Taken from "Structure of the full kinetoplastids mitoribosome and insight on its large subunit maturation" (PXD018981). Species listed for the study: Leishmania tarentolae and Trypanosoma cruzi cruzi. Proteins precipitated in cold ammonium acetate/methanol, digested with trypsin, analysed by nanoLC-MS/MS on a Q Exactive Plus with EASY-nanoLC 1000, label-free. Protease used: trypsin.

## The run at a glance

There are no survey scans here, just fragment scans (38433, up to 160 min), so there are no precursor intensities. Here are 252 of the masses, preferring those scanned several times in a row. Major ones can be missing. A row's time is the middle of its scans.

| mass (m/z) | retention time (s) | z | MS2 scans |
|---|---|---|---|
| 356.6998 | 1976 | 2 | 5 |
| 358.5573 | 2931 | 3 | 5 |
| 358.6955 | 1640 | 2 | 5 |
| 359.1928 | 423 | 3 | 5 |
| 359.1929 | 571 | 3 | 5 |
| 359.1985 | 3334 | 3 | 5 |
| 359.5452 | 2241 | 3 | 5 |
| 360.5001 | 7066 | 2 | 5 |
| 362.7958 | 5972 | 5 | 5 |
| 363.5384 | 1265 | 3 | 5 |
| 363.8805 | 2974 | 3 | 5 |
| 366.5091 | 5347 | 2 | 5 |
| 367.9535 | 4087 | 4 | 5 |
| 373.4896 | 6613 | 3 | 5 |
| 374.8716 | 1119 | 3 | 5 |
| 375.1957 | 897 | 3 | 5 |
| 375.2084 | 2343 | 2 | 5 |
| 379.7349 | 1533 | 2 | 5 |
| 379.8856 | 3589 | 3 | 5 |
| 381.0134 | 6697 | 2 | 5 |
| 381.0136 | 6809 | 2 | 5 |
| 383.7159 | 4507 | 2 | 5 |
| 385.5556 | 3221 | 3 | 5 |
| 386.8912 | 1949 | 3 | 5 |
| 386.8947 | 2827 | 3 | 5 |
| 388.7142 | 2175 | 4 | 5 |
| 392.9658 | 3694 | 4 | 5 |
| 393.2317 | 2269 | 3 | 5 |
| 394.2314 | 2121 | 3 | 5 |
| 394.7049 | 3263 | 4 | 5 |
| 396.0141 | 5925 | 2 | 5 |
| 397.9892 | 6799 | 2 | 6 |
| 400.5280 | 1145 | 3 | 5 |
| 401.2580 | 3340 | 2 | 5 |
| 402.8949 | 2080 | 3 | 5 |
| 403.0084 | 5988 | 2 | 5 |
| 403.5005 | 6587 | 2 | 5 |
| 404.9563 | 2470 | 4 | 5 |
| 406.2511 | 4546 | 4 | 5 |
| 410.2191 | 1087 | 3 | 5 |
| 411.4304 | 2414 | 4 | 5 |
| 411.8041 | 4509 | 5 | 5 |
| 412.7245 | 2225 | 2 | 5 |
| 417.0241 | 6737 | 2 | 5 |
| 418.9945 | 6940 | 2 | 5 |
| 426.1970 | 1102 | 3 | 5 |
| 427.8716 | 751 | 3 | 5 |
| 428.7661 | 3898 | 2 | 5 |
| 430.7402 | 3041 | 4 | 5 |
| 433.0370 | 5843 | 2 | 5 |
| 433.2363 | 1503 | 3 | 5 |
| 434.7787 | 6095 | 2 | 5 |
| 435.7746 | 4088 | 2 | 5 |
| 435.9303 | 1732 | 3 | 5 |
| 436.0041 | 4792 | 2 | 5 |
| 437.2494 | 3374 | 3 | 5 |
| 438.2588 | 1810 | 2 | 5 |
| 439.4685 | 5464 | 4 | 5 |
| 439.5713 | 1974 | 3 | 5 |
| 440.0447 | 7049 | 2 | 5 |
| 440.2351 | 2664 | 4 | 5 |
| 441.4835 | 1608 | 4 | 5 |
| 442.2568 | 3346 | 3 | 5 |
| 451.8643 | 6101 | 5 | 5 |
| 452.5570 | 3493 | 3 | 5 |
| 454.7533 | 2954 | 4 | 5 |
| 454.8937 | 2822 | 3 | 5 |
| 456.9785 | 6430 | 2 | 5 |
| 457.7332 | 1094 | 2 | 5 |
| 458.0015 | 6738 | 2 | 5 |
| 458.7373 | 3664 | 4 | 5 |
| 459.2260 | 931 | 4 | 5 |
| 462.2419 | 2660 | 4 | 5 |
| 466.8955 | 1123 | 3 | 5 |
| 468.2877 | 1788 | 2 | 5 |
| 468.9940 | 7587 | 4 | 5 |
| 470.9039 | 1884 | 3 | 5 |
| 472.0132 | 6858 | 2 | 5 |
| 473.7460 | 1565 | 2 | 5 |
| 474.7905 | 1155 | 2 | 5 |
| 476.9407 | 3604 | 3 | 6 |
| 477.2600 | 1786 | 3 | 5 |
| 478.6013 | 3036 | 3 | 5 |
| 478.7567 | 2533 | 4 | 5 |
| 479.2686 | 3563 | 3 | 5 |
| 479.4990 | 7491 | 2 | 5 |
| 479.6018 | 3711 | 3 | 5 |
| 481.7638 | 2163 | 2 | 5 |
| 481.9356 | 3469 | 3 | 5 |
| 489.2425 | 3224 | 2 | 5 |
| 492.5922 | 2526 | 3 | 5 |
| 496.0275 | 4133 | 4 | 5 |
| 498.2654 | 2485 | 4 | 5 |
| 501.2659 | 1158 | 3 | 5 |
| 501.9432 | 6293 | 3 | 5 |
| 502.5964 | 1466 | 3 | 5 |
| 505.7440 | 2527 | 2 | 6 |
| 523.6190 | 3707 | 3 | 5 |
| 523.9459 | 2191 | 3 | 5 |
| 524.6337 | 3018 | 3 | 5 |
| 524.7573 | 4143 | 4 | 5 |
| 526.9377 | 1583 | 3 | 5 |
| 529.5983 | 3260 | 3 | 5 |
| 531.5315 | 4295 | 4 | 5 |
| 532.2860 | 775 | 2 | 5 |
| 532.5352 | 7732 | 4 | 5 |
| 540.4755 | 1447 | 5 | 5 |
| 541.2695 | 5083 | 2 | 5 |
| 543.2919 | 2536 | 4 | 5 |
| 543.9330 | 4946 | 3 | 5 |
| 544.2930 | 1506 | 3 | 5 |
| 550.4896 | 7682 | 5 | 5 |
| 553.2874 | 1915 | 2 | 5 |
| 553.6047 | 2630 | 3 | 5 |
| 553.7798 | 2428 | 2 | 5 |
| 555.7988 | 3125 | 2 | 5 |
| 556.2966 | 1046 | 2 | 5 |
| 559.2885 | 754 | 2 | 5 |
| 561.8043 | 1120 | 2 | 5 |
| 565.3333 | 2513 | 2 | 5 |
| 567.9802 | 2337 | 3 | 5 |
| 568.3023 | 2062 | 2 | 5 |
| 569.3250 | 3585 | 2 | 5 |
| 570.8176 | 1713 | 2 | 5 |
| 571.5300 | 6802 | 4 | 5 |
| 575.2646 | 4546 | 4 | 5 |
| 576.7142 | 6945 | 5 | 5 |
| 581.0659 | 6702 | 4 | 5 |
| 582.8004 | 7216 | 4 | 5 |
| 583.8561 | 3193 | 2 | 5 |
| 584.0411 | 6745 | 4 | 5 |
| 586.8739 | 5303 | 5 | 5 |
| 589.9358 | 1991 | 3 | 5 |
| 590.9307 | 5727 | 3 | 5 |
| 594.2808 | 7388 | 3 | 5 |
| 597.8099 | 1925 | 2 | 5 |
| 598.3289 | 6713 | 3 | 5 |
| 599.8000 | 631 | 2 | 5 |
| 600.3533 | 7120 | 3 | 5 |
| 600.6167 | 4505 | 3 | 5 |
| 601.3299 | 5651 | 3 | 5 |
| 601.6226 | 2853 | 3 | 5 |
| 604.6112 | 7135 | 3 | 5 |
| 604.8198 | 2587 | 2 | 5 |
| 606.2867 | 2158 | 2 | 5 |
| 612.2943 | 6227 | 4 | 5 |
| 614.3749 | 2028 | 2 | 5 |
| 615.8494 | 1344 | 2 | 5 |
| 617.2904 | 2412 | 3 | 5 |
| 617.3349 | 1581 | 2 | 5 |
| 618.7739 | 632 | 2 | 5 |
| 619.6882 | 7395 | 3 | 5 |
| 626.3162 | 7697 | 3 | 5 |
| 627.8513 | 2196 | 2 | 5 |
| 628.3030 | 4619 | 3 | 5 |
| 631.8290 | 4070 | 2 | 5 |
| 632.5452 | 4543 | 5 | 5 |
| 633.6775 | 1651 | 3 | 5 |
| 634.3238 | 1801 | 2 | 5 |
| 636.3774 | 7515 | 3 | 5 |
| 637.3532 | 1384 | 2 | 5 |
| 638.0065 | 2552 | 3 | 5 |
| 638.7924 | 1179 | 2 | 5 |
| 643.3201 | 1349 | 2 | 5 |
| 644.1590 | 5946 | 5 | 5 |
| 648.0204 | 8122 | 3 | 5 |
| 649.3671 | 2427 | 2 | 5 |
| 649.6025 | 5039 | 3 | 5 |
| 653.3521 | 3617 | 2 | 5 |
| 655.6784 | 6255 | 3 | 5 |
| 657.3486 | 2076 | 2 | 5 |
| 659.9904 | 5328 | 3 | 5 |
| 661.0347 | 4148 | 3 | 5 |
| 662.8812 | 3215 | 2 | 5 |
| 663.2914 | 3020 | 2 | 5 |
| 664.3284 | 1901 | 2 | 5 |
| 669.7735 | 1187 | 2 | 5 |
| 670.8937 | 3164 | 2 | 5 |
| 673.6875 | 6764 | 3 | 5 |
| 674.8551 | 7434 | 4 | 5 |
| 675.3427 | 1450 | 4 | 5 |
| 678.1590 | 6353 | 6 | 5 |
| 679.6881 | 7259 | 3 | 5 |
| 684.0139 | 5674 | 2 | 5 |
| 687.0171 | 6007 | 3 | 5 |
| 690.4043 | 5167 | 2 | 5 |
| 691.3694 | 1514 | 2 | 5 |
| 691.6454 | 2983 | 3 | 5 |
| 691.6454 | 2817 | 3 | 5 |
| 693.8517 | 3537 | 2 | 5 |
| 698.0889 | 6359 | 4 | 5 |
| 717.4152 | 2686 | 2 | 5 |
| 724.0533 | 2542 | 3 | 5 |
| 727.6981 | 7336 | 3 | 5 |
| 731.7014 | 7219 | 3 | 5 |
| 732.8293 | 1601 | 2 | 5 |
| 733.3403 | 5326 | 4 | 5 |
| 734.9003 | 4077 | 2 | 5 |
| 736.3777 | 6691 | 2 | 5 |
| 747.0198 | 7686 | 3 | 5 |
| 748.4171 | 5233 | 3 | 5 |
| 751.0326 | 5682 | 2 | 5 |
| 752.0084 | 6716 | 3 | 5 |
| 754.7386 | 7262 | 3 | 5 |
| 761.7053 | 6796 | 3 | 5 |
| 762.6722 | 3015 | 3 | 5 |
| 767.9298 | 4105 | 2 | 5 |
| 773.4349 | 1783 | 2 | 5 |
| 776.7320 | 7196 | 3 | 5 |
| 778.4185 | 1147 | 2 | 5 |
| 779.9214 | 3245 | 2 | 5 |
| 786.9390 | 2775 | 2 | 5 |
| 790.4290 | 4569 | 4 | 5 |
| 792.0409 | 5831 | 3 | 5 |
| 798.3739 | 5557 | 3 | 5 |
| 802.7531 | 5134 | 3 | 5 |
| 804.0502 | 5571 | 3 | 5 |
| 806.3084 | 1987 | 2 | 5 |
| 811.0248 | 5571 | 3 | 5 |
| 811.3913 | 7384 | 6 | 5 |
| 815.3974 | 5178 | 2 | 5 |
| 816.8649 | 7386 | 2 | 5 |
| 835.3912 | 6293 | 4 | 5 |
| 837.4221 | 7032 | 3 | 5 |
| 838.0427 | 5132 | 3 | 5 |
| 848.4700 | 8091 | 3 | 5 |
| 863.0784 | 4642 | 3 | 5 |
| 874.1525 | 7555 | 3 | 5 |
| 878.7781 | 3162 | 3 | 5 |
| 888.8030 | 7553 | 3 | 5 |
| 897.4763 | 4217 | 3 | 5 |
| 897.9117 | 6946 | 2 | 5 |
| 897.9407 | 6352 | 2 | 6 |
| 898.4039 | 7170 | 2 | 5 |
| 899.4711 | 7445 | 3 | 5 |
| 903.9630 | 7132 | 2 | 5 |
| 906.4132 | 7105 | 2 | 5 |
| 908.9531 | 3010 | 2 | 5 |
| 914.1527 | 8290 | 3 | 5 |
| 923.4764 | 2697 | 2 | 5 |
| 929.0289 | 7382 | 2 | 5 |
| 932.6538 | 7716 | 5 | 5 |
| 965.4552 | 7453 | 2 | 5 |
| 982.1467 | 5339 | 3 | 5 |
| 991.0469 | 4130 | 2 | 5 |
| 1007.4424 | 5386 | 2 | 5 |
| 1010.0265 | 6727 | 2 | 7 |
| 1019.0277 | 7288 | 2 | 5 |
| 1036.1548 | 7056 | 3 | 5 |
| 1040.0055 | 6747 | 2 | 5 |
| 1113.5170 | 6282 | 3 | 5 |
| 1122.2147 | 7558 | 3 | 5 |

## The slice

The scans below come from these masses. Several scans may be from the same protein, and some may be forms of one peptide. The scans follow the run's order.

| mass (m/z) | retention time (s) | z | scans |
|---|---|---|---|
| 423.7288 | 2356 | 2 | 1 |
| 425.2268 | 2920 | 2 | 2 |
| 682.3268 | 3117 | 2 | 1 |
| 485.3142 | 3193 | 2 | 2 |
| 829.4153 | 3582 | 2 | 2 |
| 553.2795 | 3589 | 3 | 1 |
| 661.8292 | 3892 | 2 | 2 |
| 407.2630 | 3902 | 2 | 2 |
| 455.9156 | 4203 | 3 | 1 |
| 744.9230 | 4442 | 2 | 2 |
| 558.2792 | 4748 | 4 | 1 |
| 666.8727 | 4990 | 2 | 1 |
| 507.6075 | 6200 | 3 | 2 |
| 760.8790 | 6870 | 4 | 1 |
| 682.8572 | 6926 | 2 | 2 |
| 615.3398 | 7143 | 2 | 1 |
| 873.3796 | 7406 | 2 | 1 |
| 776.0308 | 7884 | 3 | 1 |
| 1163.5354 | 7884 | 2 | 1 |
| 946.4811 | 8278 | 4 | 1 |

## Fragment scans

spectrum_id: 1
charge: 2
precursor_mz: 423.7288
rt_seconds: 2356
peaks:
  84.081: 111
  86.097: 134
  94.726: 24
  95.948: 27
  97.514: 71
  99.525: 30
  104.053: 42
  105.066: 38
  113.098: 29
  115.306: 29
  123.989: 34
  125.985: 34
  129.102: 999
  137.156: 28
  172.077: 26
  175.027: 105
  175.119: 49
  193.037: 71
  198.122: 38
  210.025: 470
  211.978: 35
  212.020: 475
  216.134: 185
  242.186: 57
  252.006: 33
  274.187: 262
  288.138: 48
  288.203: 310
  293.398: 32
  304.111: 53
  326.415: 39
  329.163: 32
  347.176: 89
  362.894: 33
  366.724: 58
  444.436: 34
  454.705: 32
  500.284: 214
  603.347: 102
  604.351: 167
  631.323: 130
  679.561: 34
What each peak is:
ion	m/z
y1+	175.119
y2+	288.203
y4+	500.284
y5+	631.323
b2+	216.134
b3+	347.176
b2-H2O+	198.122
b3-H2O+	329.163
imm. K-NH3	84.081
imm. L/I	86.097
imm. M	104.053
Interpretation: SKMPDLR
Posterior probability: 0.90
Other contenders: none in contention
Protein: RESC1/2 CYTH-like domain-containing protein (ECC02_007007, A0A7J6Y1I5, Trypanosoma cruzi)

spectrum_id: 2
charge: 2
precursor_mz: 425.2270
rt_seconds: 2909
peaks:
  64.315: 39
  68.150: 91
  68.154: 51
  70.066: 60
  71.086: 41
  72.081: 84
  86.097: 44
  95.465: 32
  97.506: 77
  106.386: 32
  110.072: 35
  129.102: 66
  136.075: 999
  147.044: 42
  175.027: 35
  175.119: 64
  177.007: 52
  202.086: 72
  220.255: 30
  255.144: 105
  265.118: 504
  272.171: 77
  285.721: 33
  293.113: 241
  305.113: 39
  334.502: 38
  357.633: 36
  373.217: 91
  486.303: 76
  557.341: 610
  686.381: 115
What each peak is:
ion	m/z
y1+	175.119
y2+	272.171
y3+	373.217
y4+	486.303
y5+	557.341
y6+	686.381
b2+	293.113
y2-NH3+	255.144
a2+	265.118
imm. P	70.066
imm. L/I	86.097
imm. Y	136.075
Interpretation: YEALTPR
Posterior probability: 0.99
Other contenders: none in contention
Protein: RESC1/2 CYTH-like domain-containing protein (ECC02_007007, A0A7J6Y1I5, Trypanosoma cruzi)

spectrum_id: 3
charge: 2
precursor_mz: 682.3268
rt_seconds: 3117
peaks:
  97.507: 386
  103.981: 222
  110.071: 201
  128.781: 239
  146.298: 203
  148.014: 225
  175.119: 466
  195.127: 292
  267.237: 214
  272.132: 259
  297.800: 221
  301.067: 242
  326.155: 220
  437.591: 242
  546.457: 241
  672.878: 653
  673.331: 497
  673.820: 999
What each peak is: no assignments
Interpretation: not identified

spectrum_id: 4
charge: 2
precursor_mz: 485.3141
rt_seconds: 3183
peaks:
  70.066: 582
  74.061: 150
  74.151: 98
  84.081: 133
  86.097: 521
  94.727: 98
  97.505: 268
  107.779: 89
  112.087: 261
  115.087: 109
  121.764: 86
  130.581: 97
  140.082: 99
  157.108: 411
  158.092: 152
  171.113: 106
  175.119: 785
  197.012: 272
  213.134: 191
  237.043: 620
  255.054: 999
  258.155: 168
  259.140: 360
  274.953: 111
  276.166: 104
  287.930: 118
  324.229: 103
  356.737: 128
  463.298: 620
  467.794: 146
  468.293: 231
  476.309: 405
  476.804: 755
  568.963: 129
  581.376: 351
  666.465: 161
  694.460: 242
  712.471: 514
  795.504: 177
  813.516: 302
What each peak is:
ion	m/z
y1+	175.119
y2+	276.166
y6+	712.471
y6++	356.737
y7+	813.516
b2+	258.155
b4+	468.293
b5+	581.376
b6+	694.460
b7+	795.504
y1-H2O+	157.108
y1-NH3+	158.092
y2-NH3+	259.140
a6+	666.465
p-H2O++	476.309
p-NH3++	476.804
int(PLI)	324.229
imm. P	70.066
imm. T	74.061
imm. L/I	86.097
imm. R-NH3	112.087
Interpretation: RTPLIITR
Posterior probability: 0.99
Other contenders: none in contention
Protein: RESC1/2 CYTH-like domain-containing protein (ECC02_007007, A0A7J6Y1I5, Trypanosoma cruzi)

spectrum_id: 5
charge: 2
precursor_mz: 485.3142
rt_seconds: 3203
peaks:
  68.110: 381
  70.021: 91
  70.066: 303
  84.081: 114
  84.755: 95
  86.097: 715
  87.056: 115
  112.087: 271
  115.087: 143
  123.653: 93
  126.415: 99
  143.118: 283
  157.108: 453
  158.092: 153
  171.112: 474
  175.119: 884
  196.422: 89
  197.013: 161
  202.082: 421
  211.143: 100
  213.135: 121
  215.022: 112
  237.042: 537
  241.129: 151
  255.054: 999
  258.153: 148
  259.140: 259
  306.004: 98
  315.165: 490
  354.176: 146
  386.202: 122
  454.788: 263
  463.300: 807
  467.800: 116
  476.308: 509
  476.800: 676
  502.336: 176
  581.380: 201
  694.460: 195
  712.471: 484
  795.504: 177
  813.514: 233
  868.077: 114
The same precursor as scan 4 and at about the same time. Shared peaks include scan 4's b2+, b5+, b6+, b7+, y1+, y6+ and y7+.
What each peak is:
ion	m/z
y1+	175.119
y4+	502.336
y6+	712.471
y7+	813.514
b2+	258.153
b5+	581.380
b6+	694.460
b7+	795.504
y1-H2O+	157.108
y1-NH3+	158.092
y2-NH3+	259.140
b2-NH3+	241.129
p-H2O++	476.308
p-NH3++	476.800
int(PL)	211.143
imm. P	70.066
imm. L/I	86.097
imm. R-NH3	112.087
Interpretation: RTPLIITR
Posterior probability: 0.99
Other contenders: none in contention
Protein: RESC1/2 CYTH-like domain-containing protein (ECC02_007007, A0A7J6Y1I5, Trypanosoma cruzi)

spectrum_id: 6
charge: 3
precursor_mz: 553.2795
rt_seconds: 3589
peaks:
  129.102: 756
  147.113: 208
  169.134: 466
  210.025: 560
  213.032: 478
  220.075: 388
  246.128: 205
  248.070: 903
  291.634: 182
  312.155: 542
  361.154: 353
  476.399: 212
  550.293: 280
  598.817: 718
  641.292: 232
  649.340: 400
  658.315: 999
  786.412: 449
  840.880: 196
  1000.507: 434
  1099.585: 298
What each peak is:
ion	m/z
y1+	147.113
y7+	786.412
y10+	1099.585
y10++	550.293
y11++	598.817
y12++	649.340
b2+	248.070
b3+	361.154
b6+	658.315
b9+	1000.507
y1-H2O+	129.102
y6-NH3+	641.292
a2+	220.075
int(PVD)	312.155
Interpretation: SC(+57.02)LTPVDVKPNDANK
Posterior probability: 0.99
Other contenders: none in contention
Protein: RESC1/2 CYTH-like domain-containing protein (ECC02_007007, A0A7J6Y1I5, Trypanosoma cruzi)

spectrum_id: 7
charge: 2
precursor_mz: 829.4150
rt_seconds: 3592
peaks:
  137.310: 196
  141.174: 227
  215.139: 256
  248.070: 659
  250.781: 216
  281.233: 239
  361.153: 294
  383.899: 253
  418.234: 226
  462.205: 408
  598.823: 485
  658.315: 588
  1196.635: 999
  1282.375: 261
The same neutral mass as scan 6, at another charge and at about the same time. Recurring here: that scan's b2+, b3+, b6+ and y11++.
What each peak is:
ion	m/z
y11+	1196.635
y11++	598.823
b2+	248.070
b3+	361.153
b4+	462.205
b6+	658.315
int(LT)	215.139
Interpretation: SC(+57.02)LTPVDVKPNDANK
Posterior probability: 0.90
Other contenders: none in contention
Protein: RESC1/2 CYTH-like domain-containing protein (ECC02_007007, A0A7J6Y1I5, Trypanosoma cruzi)

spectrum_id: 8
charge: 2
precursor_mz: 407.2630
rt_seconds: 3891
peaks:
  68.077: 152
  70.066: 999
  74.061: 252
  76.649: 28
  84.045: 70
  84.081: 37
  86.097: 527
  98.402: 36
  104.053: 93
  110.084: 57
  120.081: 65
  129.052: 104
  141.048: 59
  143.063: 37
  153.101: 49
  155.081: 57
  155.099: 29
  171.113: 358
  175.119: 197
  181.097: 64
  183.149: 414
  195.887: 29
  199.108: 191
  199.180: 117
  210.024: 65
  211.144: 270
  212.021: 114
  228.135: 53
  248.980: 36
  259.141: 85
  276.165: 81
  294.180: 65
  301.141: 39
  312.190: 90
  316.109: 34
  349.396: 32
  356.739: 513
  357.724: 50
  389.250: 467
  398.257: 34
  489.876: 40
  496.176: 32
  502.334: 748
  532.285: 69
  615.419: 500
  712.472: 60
Against scan 4, the neutral mass is about 156.10 Da lighter. Recurring here: scan 4's y1+, y2+, y6+ and y6++. Moved by the same mass: that scan's b4+ to 312.190 (b3+ here).
What each peak is:
ion	m/z
y1+	175.119
y2+	276.165
y3+	389.250
y4+	502.334
y5+	615.419
y6+	712.472
y6++	356.739
b2+	199.108
b3+	312.190
y2-NH3+	259.141
b2-H2O+	181.097
b3-H2O+	294.180
a1+	74.061
a2+	171.113
p-H2O++	398.257
int(PL-CO)	183.149
int(PL)	211.144
imm. P	70.066
imm. L/I	86.097
Interpretation: TPLIITR
Posterior probability: 0.99
Other contenders: none in contention
Protein: RESC1/2 CYTH-like domain-containing protein (ECC02_007007, A0A7J6Y1I5, Trypanosoma cruzi)

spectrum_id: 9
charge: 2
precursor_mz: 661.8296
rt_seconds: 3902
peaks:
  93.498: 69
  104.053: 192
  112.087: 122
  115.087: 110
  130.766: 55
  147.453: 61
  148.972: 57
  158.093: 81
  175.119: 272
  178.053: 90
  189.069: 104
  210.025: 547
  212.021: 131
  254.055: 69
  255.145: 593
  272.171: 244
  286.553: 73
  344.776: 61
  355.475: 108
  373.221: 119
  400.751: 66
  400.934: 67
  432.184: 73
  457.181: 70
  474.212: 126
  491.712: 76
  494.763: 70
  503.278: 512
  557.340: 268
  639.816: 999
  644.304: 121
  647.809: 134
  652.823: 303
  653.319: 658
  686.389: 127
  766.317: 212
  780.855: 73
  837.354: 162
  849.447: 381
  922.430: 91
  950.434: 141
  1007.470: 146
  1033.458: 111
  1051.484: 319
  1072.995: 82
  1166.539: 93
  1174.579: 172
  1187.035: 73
Against scan 2, the neutral mass is about 473.21 Da heavier. The peaks in common include scan 2's y1+, y2+, y3+, y5+ and y6+. Shifted by that mass: scan 2's b2+ to 766.317 (b6+ here).
What each peak is:
ion	m/z
y1+	175.119
y2+	272.171
y3+	373.221
y5+	557.340
y6+	686.389
y7+	849.447
y8++	503.278
b2+	189.069
b4+	474.212
b6+	766.317
b7+	837.354
b8+	950.434
b9+	1051.484
y1-NH3+	158.093
y2-NH3+	255.145
y8-NH3++	494.763
y10-NH3+	1174.579
b4-NH3+	457.181
p-H2O++	652.823
p-NH3++	653.319
imm. M	104.053
imm. R-NH3	112.087
Interpretation: MGERYEALTPR
Posterior probability: 0.99
Other contenders: none in contention
Protein: RESC1/2 CYTH-like domain-containing protein (ECC02_007007, A0A7J6Y1I5, Trypanosoma cruzi)

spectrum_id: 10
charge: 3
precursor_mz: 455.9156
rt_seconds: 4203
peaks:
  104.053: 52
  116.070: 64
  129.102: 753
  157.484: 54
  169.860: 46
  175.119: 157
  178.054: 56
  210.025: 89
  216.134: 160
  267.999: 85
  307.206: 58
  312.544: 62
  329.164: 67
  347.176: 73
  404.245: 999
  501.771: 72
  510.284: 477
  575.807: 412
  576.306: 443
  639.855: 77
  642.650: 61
Compared with scan 1, the neutral mass is about 519.28 Da heavier. Shared peaks include that scan's b2+, b3+ and y1+.
What each peak is:
ion	m/z
y1+	175.119
y6++	404.245
y8++	510.284
y9++	575.807
y10++	639.855
b2+	216.134
b3+	347.176
y8-NH3++	501.771
b3-H2O+	329.164
imm. M	104.053
y9++ M+1	576.306
Interpretation: SKMPDLRYTVR
Posterior probability: 0.99
Other contenders: none in contention
Protein: RESC1/2 CYTH-like domain-containing protein (ECC02_007007, A0A7J6Y1I5, Trypanosoma cruzi)

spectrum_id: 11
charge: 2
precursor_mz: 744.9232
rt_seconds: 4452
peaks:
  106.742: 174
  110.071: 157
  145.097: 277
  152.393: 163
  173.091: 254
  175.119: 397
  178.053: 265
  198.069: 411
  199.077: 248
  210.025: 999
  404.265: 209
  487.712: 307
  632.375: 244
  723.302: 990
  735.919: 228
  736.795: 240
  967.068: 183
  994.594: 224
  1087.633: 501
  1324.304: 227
What each peak is:
ion	m/z
y1+	175.119
y3+	404.265
y5+	632.375
y9+	1087.633
b2+	173.091
a2+	145.097
p-H2O++	735.919
Interpretation: TATGATLQLVETKR
Posterior probability: 0.90
Other contenders: none in contention
Protein: RESC1/2 CYTH-like domain-containing protein (ECC02_007007, A0A7J6Y1I5, Trypanosoma cruzi)

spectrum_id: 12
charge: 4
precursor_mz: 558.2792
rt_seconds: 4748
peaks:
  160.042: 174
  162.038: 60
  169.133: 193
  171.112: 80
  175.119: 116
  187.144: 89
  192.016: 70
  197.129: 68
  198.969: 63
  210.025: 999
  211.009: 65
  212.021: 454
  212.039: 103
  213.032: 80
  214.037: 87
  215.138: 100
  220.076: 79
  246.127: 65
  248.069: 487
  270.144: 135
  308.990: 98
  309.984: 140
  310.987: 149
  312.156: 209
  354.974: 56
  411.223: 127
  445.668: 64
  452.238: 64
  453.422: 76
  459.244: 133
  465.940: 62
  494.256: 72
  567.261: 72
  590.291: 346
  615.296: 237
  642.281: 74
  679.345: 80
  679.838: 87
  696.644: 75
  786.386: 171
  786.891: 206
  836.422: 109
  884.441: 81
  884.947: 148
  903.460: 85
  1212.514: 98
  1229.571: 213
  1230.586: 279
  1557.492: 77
What each peak is:
ion	m/z
y1+	175.119
y3+	459.244
y4+	590.291
y7+	903.460
y7++	452.238
y10+	1229.571
y10++	615.296
y11++	679.345
y13++	786.386
y15++	884.441
b2+	248.069
a2+	220.076
int(PVD)	312.156
int(PVDV)	411.223
y13++ M+1	786.891
y15++ M+1	884.947
Interpretation: SC(+57.02)LTPVDVKPNDANKMHFR with an M+1 precursor
Posterior probability: 0.99
Other contenders: none in contention
Protein: RESC1/2 CYTH-like domain-containing protein (ECC02_007007, A0A7J6Y1I5, Trypanosoma cruzi)

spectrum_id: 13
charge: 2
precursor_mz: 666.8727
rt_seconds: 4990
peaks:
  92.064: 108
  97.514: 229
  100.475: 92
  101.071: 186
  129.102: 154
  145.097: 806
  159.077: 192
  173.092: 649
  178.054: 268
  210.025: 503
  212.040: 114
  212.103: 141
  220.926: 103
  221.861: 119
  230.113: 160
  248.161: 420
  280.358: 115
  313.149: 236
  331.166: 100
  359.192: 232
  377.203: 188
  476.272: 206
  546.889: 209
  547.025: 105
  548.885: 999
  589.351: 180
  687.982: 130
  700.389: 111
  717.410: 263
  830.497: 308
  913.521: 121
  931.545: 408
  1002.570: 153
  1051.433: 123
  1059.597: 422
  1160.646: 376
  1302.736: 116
Relative to scan 11, the neutral mass is about 156.10 Da lighter. Shared peaks include that scan's b2+. Moved by the same mass: that scan's y3+ to 248.161 (y2+ here), y5+ to 476.272 (y4+ here), y9+ to 931.545 (y8+ here).
What each peak is:
ion	m/z
y2+	248.161
y3+	377.203
y4+	476.272
y5+	589.351
y6+	717.410
y7+	830.497
y8+	931.545
y9+	1002.570
y10+	1059.597
y11+	1160.646
b2+	173.092
b4+	331.166
y1-H2O+	129.102
y3-H2O+	359.192
y6-NH3+	700.389
y8-H2O+	913.521
b4-H2O+	313.149
a2+	145.097
int(TG)	159.077
int(ATG-H2O)	212.103
int(ATG)	230.113
imm. Q	101.071
Interpretation: TATGATLQLVETK
Posterior probability: 0.99
Other contenders: none in contention
Protein: RESC1/2 CYTH-like domain-containing protein (ECC02_007007, A0A7J6Y1I5, Trypanosoma cruzi)

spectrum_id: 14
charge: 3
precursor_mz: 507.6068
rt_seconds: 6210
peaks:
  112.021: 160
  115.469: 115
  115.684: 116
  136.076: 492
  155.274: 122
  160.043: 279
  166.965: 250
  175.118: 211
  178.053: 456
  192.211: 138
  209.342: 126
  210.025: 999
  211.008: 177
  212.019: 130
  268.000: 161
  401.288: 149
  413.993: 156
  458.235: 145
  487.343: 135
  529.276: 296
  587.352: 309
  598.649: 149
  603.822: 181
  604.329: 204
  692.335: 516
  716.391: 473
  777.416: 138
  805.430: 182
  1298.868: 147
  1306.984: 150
What each peak is:
ion	m/z
y1+	175.118
y3+	401.288
y5+	587.352
y6+	716.391
b4+	458.235
b5+	529.276
b6+	692.335
b7+	805.430
imm. Y	136.076
Interpretation: RVSDAYLEADILR
Posterior probability: 0.99
Other contenders: none in contention
Protein: RESC1/2 CYTH-like domain-containing protein (ECC02_007007, A0A7J6Y1I5, Trypanosoma cruzi)

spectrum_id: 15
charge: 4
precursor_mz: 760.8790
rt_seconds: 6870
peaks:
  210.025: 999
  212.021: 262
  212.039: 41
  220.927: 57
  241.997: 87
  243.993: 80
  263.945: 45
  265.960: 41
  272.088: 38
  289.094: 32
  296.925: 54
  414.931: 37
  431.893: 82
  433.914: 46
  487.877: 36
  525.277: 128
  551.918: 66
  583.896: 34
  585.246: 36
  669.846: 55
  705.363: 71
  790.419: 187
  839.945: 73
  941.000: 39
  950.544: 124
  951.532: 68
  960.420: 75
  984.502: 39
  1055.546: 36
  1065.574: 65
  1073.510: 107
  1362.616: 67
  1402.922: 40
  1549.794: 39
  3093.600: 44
What each peak is:
ion	m/z
y5+	525.277
y9+	950.544
y10+	1065.574
y12++	669.846
y13++	705.363
y15++	790.419
y16++	839.945
y19++	984.502
b8+	960.420
b9+	1073.510
b12+	1362.616
Interpretation: AYQLMHSEISSDVGIAC(+57.02)IDPSKLPGHSK
Posterior probability: 0.90
Other contenders: none in contention
Protein: RESC1/2 CYTH-like domain-containing protein (ECC02_007007, A0A7J6Y1I5, Trypanosoma cruzi)

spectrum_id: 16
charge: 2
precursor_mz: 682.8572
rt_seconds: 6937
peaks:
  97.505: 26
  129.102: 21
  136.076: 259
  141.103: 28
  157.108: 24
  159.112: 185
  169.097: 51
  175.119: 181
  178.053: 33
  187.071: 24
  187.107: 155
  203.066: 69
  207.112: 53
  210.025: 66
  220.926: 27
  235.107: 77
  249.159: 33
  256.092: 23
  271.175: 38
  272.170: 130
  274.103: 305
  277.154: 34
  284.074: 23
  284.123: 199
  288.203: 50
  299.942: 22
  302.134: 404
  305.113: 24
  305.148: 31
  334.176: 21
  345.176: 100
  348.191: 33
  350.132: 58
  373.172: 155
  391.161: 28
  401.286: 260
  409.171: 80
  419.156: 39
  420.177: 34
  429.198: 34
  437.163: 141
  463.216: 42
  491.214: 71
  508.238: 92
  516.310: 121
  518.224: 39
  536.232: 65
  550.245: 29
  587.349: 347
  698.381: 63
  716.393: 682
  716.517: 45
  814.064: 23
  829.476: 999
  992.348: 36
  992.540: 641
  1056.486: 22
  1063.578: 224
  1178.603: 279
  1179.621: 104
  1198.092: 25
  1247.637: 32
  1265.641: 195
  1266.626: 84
Compared with scan 14, the neutral mass is about 156.10 Da lighter. The peaks in common include that scan's y1+, y3+, y5+ and y6+. Moved by the same mass: scan 14's b4+ to 302.134 (b3+ here), b5+ to 373.172 (b4+ here), b6+ to 536.232 (b5+ here).
What each peak is:
ion	m/z
y1+	175.119
y2+	288.203
y3+	401.286
y4+	516.310
y5+	587.349
y6+	716.393
y7+	829.476
y8+	992.540
y9+	1063.578
y10+	1178.603
y11+	1265.641
b2+	187.107
b3+	302.134
b4+	373.172
b5+	536.232
y1-H2O+	157.108
y2-NH3+	271.175
y6-H2O+	698.381
y11-H2O+	1247.637
b2-H2O+	169.097
b3-H2O+	284.123
b5-H2O+	518.224
a2+	159.112
a4+	345.176
a5+	508.238
int(DA)	187.071
int(SD)	203.066
int(AY-CO)	207.112
int(AY)	235.107
int(YL-CO)	249.159
int(SDA-H2O)	256.092
int(SDA)	274.103
int(YL)	277.154
int(AYL)	348.191
int(DAY)	350.132
int(LEAD)	429.198
int(SDAY)	437.163
int(DAYL)	463.216
imm. Y	136.076
Interpretation: VSDAYLEADILR
Posterior probability: 0.99
Other contenders: none in contention
Protein: RESC1/2 CYTH-like domain-containing protein (ECC02_007007, A0A7J6Y1I5, Trypanosoma cruzi)

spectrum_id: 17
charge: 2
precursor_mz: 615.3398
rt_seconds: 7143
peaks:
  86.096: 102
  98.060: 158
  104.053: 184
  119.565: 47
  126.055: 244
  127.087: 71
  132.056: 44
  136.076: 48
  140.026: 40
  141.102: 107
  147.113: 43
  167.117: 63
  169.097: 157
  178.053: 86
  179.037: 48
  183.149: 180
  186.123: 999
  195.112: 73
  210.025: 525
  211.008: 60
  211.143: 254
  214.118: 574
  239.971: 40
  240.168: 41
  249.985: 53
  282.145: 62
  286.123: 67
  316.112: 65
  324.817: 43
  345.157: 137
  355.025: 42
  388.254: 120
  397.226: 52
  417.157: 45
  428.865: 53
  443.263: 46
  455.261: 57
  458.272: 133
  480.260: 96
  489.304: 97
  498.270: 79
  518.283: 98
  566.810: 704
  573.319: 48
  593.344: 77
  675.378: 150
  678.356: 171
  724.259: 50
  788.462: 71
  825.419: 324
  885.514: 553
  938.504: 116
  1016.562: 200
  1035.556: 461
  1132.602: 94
What each peak is:
ion	m/z
y1+	147.113
y3+	388.254
y4+	489.304
y5+	675.378
y6+	788.462
y7+	885.514
y7++	443.263
y8+	1016.562
b2+	214.118
b3+	345.157
a2+	186.123
int(PLWT)	498.270
imm. L/I	86.096
imm. M	104.053
Interpretation: NVMPLWTLQK
Posterior probability: 0.99
Other contenders: none in contention
Protein: RESC1/2 CYTH-like domain-containing protein (ECC02_007007, A0A7J6Y1I5, Trypanosoma cruzi)

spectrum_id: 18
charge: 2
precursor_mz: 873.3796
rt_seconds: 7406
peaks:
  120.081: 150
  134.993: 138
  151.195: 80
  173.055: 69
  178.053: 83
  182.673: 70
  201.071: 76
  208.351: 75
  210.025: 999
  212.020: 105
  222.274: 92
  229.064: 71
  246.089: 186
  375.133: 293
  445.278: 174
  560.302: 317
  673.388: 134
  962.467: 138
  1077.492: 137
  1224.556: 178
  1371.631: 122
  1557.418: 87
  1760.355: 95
What each peak is:
ion	m/z
y4+	445.278
y5+	560.302
y6+	673.388
y8+	962.467
y9+	1077.492
y10+	1224.556
y11+	1371.631
b2+	246.089
b3+	375.133
b2-NH3+	229.064
int(N(+0.98)G)	173.055
imm. F	120.081
Interpretation: MNEFFDC(+57.02)ELN(+0.98)GQLK
Posterior probability: 0.99
Other contenders: none in contention
Protein: RESC1/2 CYTH-like domain-containing protein (ECC02_007007, A0A7J6Y1I5, Trypanosoma cruzi)

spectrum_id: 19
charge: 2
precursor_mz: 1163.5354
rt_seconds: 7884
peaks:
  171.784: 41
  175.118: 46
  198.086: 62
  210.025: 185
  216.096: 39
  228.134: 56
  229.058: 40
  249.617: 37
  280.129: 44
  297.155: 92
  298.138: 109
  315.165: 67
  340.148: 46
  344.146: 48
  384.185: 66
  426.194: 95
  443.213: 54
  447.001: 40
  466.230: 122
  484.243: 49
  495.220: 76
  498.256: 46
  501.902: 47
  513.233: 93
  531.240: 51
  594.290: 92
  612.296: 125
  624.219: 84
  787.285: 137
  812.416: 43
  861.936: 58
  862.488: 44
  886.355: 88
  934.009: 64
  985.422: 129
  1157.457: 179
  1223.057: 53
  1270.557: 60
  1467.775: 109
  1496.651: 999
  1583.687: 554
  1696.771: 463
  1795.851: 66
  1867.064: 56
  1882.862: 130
What each peak is:
ion	m/z
y1+	175.118
y4+	624.219
y5+	787.285
y6+	886.355
y7+	985.422
y9+	1157.457
y10+	1270.557
y12+	1496.651
y13+	1583.687
y14+	1696.771
y15+	1795.851
y16+	1882.862
b5+	531.240
b3-H2O+	298.138
b4-H2O+	426.194
b5-H2O+	513.233
b6-H2O+	612.296
b8-H2O+	812.416
int(QS-H2O)	198.086
int(QS)	216.096
int(VQ)	228.134
int(SVQ-H2O)	297.155
int(SVQ)	315.165
Interpretation: ESVQSVLSPELGDVVYC(+57.02)C(+57.02)ER
Posterior probability: 0.99
Other contenders: none in contention
Protein: RESC1/2 CYTH-like domain-containing protein (ECC02_007007, A0A7J6Y1I5, Trypanosoma cruzi)

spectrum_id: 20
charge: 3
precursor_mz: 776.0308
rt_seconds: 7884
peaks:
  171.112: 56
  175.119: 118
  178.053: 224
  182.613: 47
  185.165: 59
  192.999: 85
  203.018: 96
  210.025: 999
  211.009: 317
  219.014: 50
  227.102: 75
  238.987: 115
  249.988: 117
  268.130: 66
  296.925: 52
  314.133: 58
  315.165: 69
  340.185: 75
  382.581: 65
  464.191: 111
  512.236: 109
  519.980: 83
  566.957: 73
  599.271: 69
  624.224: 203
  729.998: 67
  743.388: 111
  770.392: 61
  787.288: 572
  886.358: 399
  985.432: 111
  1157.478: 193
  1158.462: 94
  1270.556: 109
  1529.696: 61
Same neutral mass as scan 19, in a different charge state and at about the same time. Recurring here: that scan's y1+, y4+, y5+, y6+, y7+, y9+ and y10+.
What each peak is:
ion	m/z
y1+	175.119
y3+	464.191
y4+	624.224
y5+	787.288
y6+	886.358
y7+	985.432
y9+	1157.478
y10+	1270.556
b7+	743.388
int(SPE)	314.133
int(SVQ)	315.165
int(PEL)	340.185
int(PELGD)	512.236
Interpretation: ESVQSVLSPELGDVVYC(+57.02)C(+57.02)ER
Posterior probability: 0.90
Other contenders: none in contention
Protein: RESC1/2 CYTH-like domain-containing protein (ECC02_007007, A0A7J6Y1I5, Trypanosoma cruzi)

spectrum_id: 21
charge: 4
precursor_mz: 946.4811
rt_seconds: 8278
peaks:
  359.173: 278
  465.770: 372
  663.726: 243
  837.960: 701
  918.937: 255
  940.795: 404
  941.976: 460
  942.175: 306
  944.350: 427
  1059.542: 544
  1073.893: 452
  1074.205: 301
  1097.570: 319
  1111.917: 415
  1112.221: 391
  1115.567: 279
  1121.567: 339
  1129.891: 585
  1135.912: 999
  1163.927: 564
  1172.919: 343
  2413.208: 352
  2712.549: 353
What each peak is: no assignments
Interpretation: unknown

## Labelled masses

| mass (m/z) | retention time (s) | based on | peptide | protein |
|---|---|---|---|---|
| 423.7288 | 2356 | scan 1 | SKMPDLR | RESC1/2 CYTH-like domain-containing protein (A0A7J6Y1I5) |
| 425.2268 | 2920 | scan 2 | YEALTPR | RESC1/2 CYTH-like domain-containing protein (A0A7J6Y1I5) |
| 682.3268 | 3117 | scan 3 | unknown | - |
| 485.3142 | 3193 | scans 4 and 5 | RTPLIITR | RESC1/2 CYTH-like domain-containing protein (A0A7J6Y1I5) |
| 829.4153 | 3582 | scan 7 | SC(+57.02)LTPVDVKPNDANK | RESC1/2 CYTH-like domain-containing protein (A0A7J6Y1I5) |
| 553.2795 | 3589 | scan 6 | SC(+57.02)LTPVDVKPNDANK | RESC1/2 CYTH-like domain-containing protein (A0A7J6Y1I5) |
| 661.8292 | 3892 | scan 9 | MGERYEALTPR | RESC1/2 CYTH-like domain-containing protein (A0A7J6Y1I5) |
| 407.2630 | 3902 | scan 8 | TPLIITR | RESC1/2 CYTH-like domain-containing protein (A0A7J6Y1I5) |
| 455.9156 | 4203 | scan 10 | SKMPDLRYTVR | RESC1/2 CYTH-like domain-containing protein (A0A7J6Y1I5) |
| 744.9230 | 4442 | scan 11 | TATGATLQLVETKR | RESC1/2 CYTH-like domain-containing protein (A0A7J6Y1I5) |
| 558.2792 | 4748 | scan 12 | SC(+57.02)LTPVDVKPNDANKMHFR with an M+1 precursor | RESC1/2 CYTH-like domain-containing protein (A0A7J6Y1I5) |
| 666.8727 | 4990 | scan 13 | TATGATLQLVETK | RESC1/2 CYTH-like domain-containing protein (A0A7J6Y1I5) |
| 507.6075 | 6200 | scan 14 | RVSDAYLEADILR | RESC1/2 CYTH-like domain-containing protein (A0A7J6Y1I5) |
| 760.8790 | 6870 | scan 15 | AYQLMHSEISSDVGIAC(+57.02)IDPSKLPGHSK | RESC1/2 CYTH-like domain-containing protein (A0A7J6Y1I5) |
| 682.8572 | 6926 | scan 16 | VSDAYLEADILR | RESC1/2 CYTH-like domain-containing protein (A0A7J6Y1I5) |
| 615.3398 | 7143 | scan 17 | NVMPLWTLQK | RESC1/2 CYTH-like domain-containing protein (A0A7J6Y1I5) |
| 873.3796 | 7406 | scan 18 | MNEFFDC(+57.02)ELN(+0.98)GQLK | RESC1/2 CYTH-like domain-containing protein (A0A7J6Y1I5) |
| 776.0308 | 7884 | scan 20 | ESVQSVLSPELGDVVYC(+57.02)C(+57.02)ER | RESC1/2 CYTH-like domain-containing protein (A0A7J6Y1I5) |
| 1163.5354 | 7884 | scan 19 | ESVQSVLSPELGDVVYC(+57.02)C(+57.02)ER | RESC1/2 CYTH-like domain-containing protein (A0A7J6Y1I5) |
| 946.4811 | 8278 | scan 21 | unknown | - |

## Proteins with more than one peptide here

- Scans 1, 2, 4, 5, 6, 7, 8, 9, 10, 11, 12, 13, 14, 15, 16, 17, 18, 19 and 20: 16 peptides of RESC1/2 CYTH-like domain-containing protein (ECC02_007007, A0A7J6Y1I5, Trypanosoma cruzi). These scans cover residues 155-193, 196-214, 252-261, 309-322, 341-351, 359-371, 375-394 and 403-423 of its 484 residues.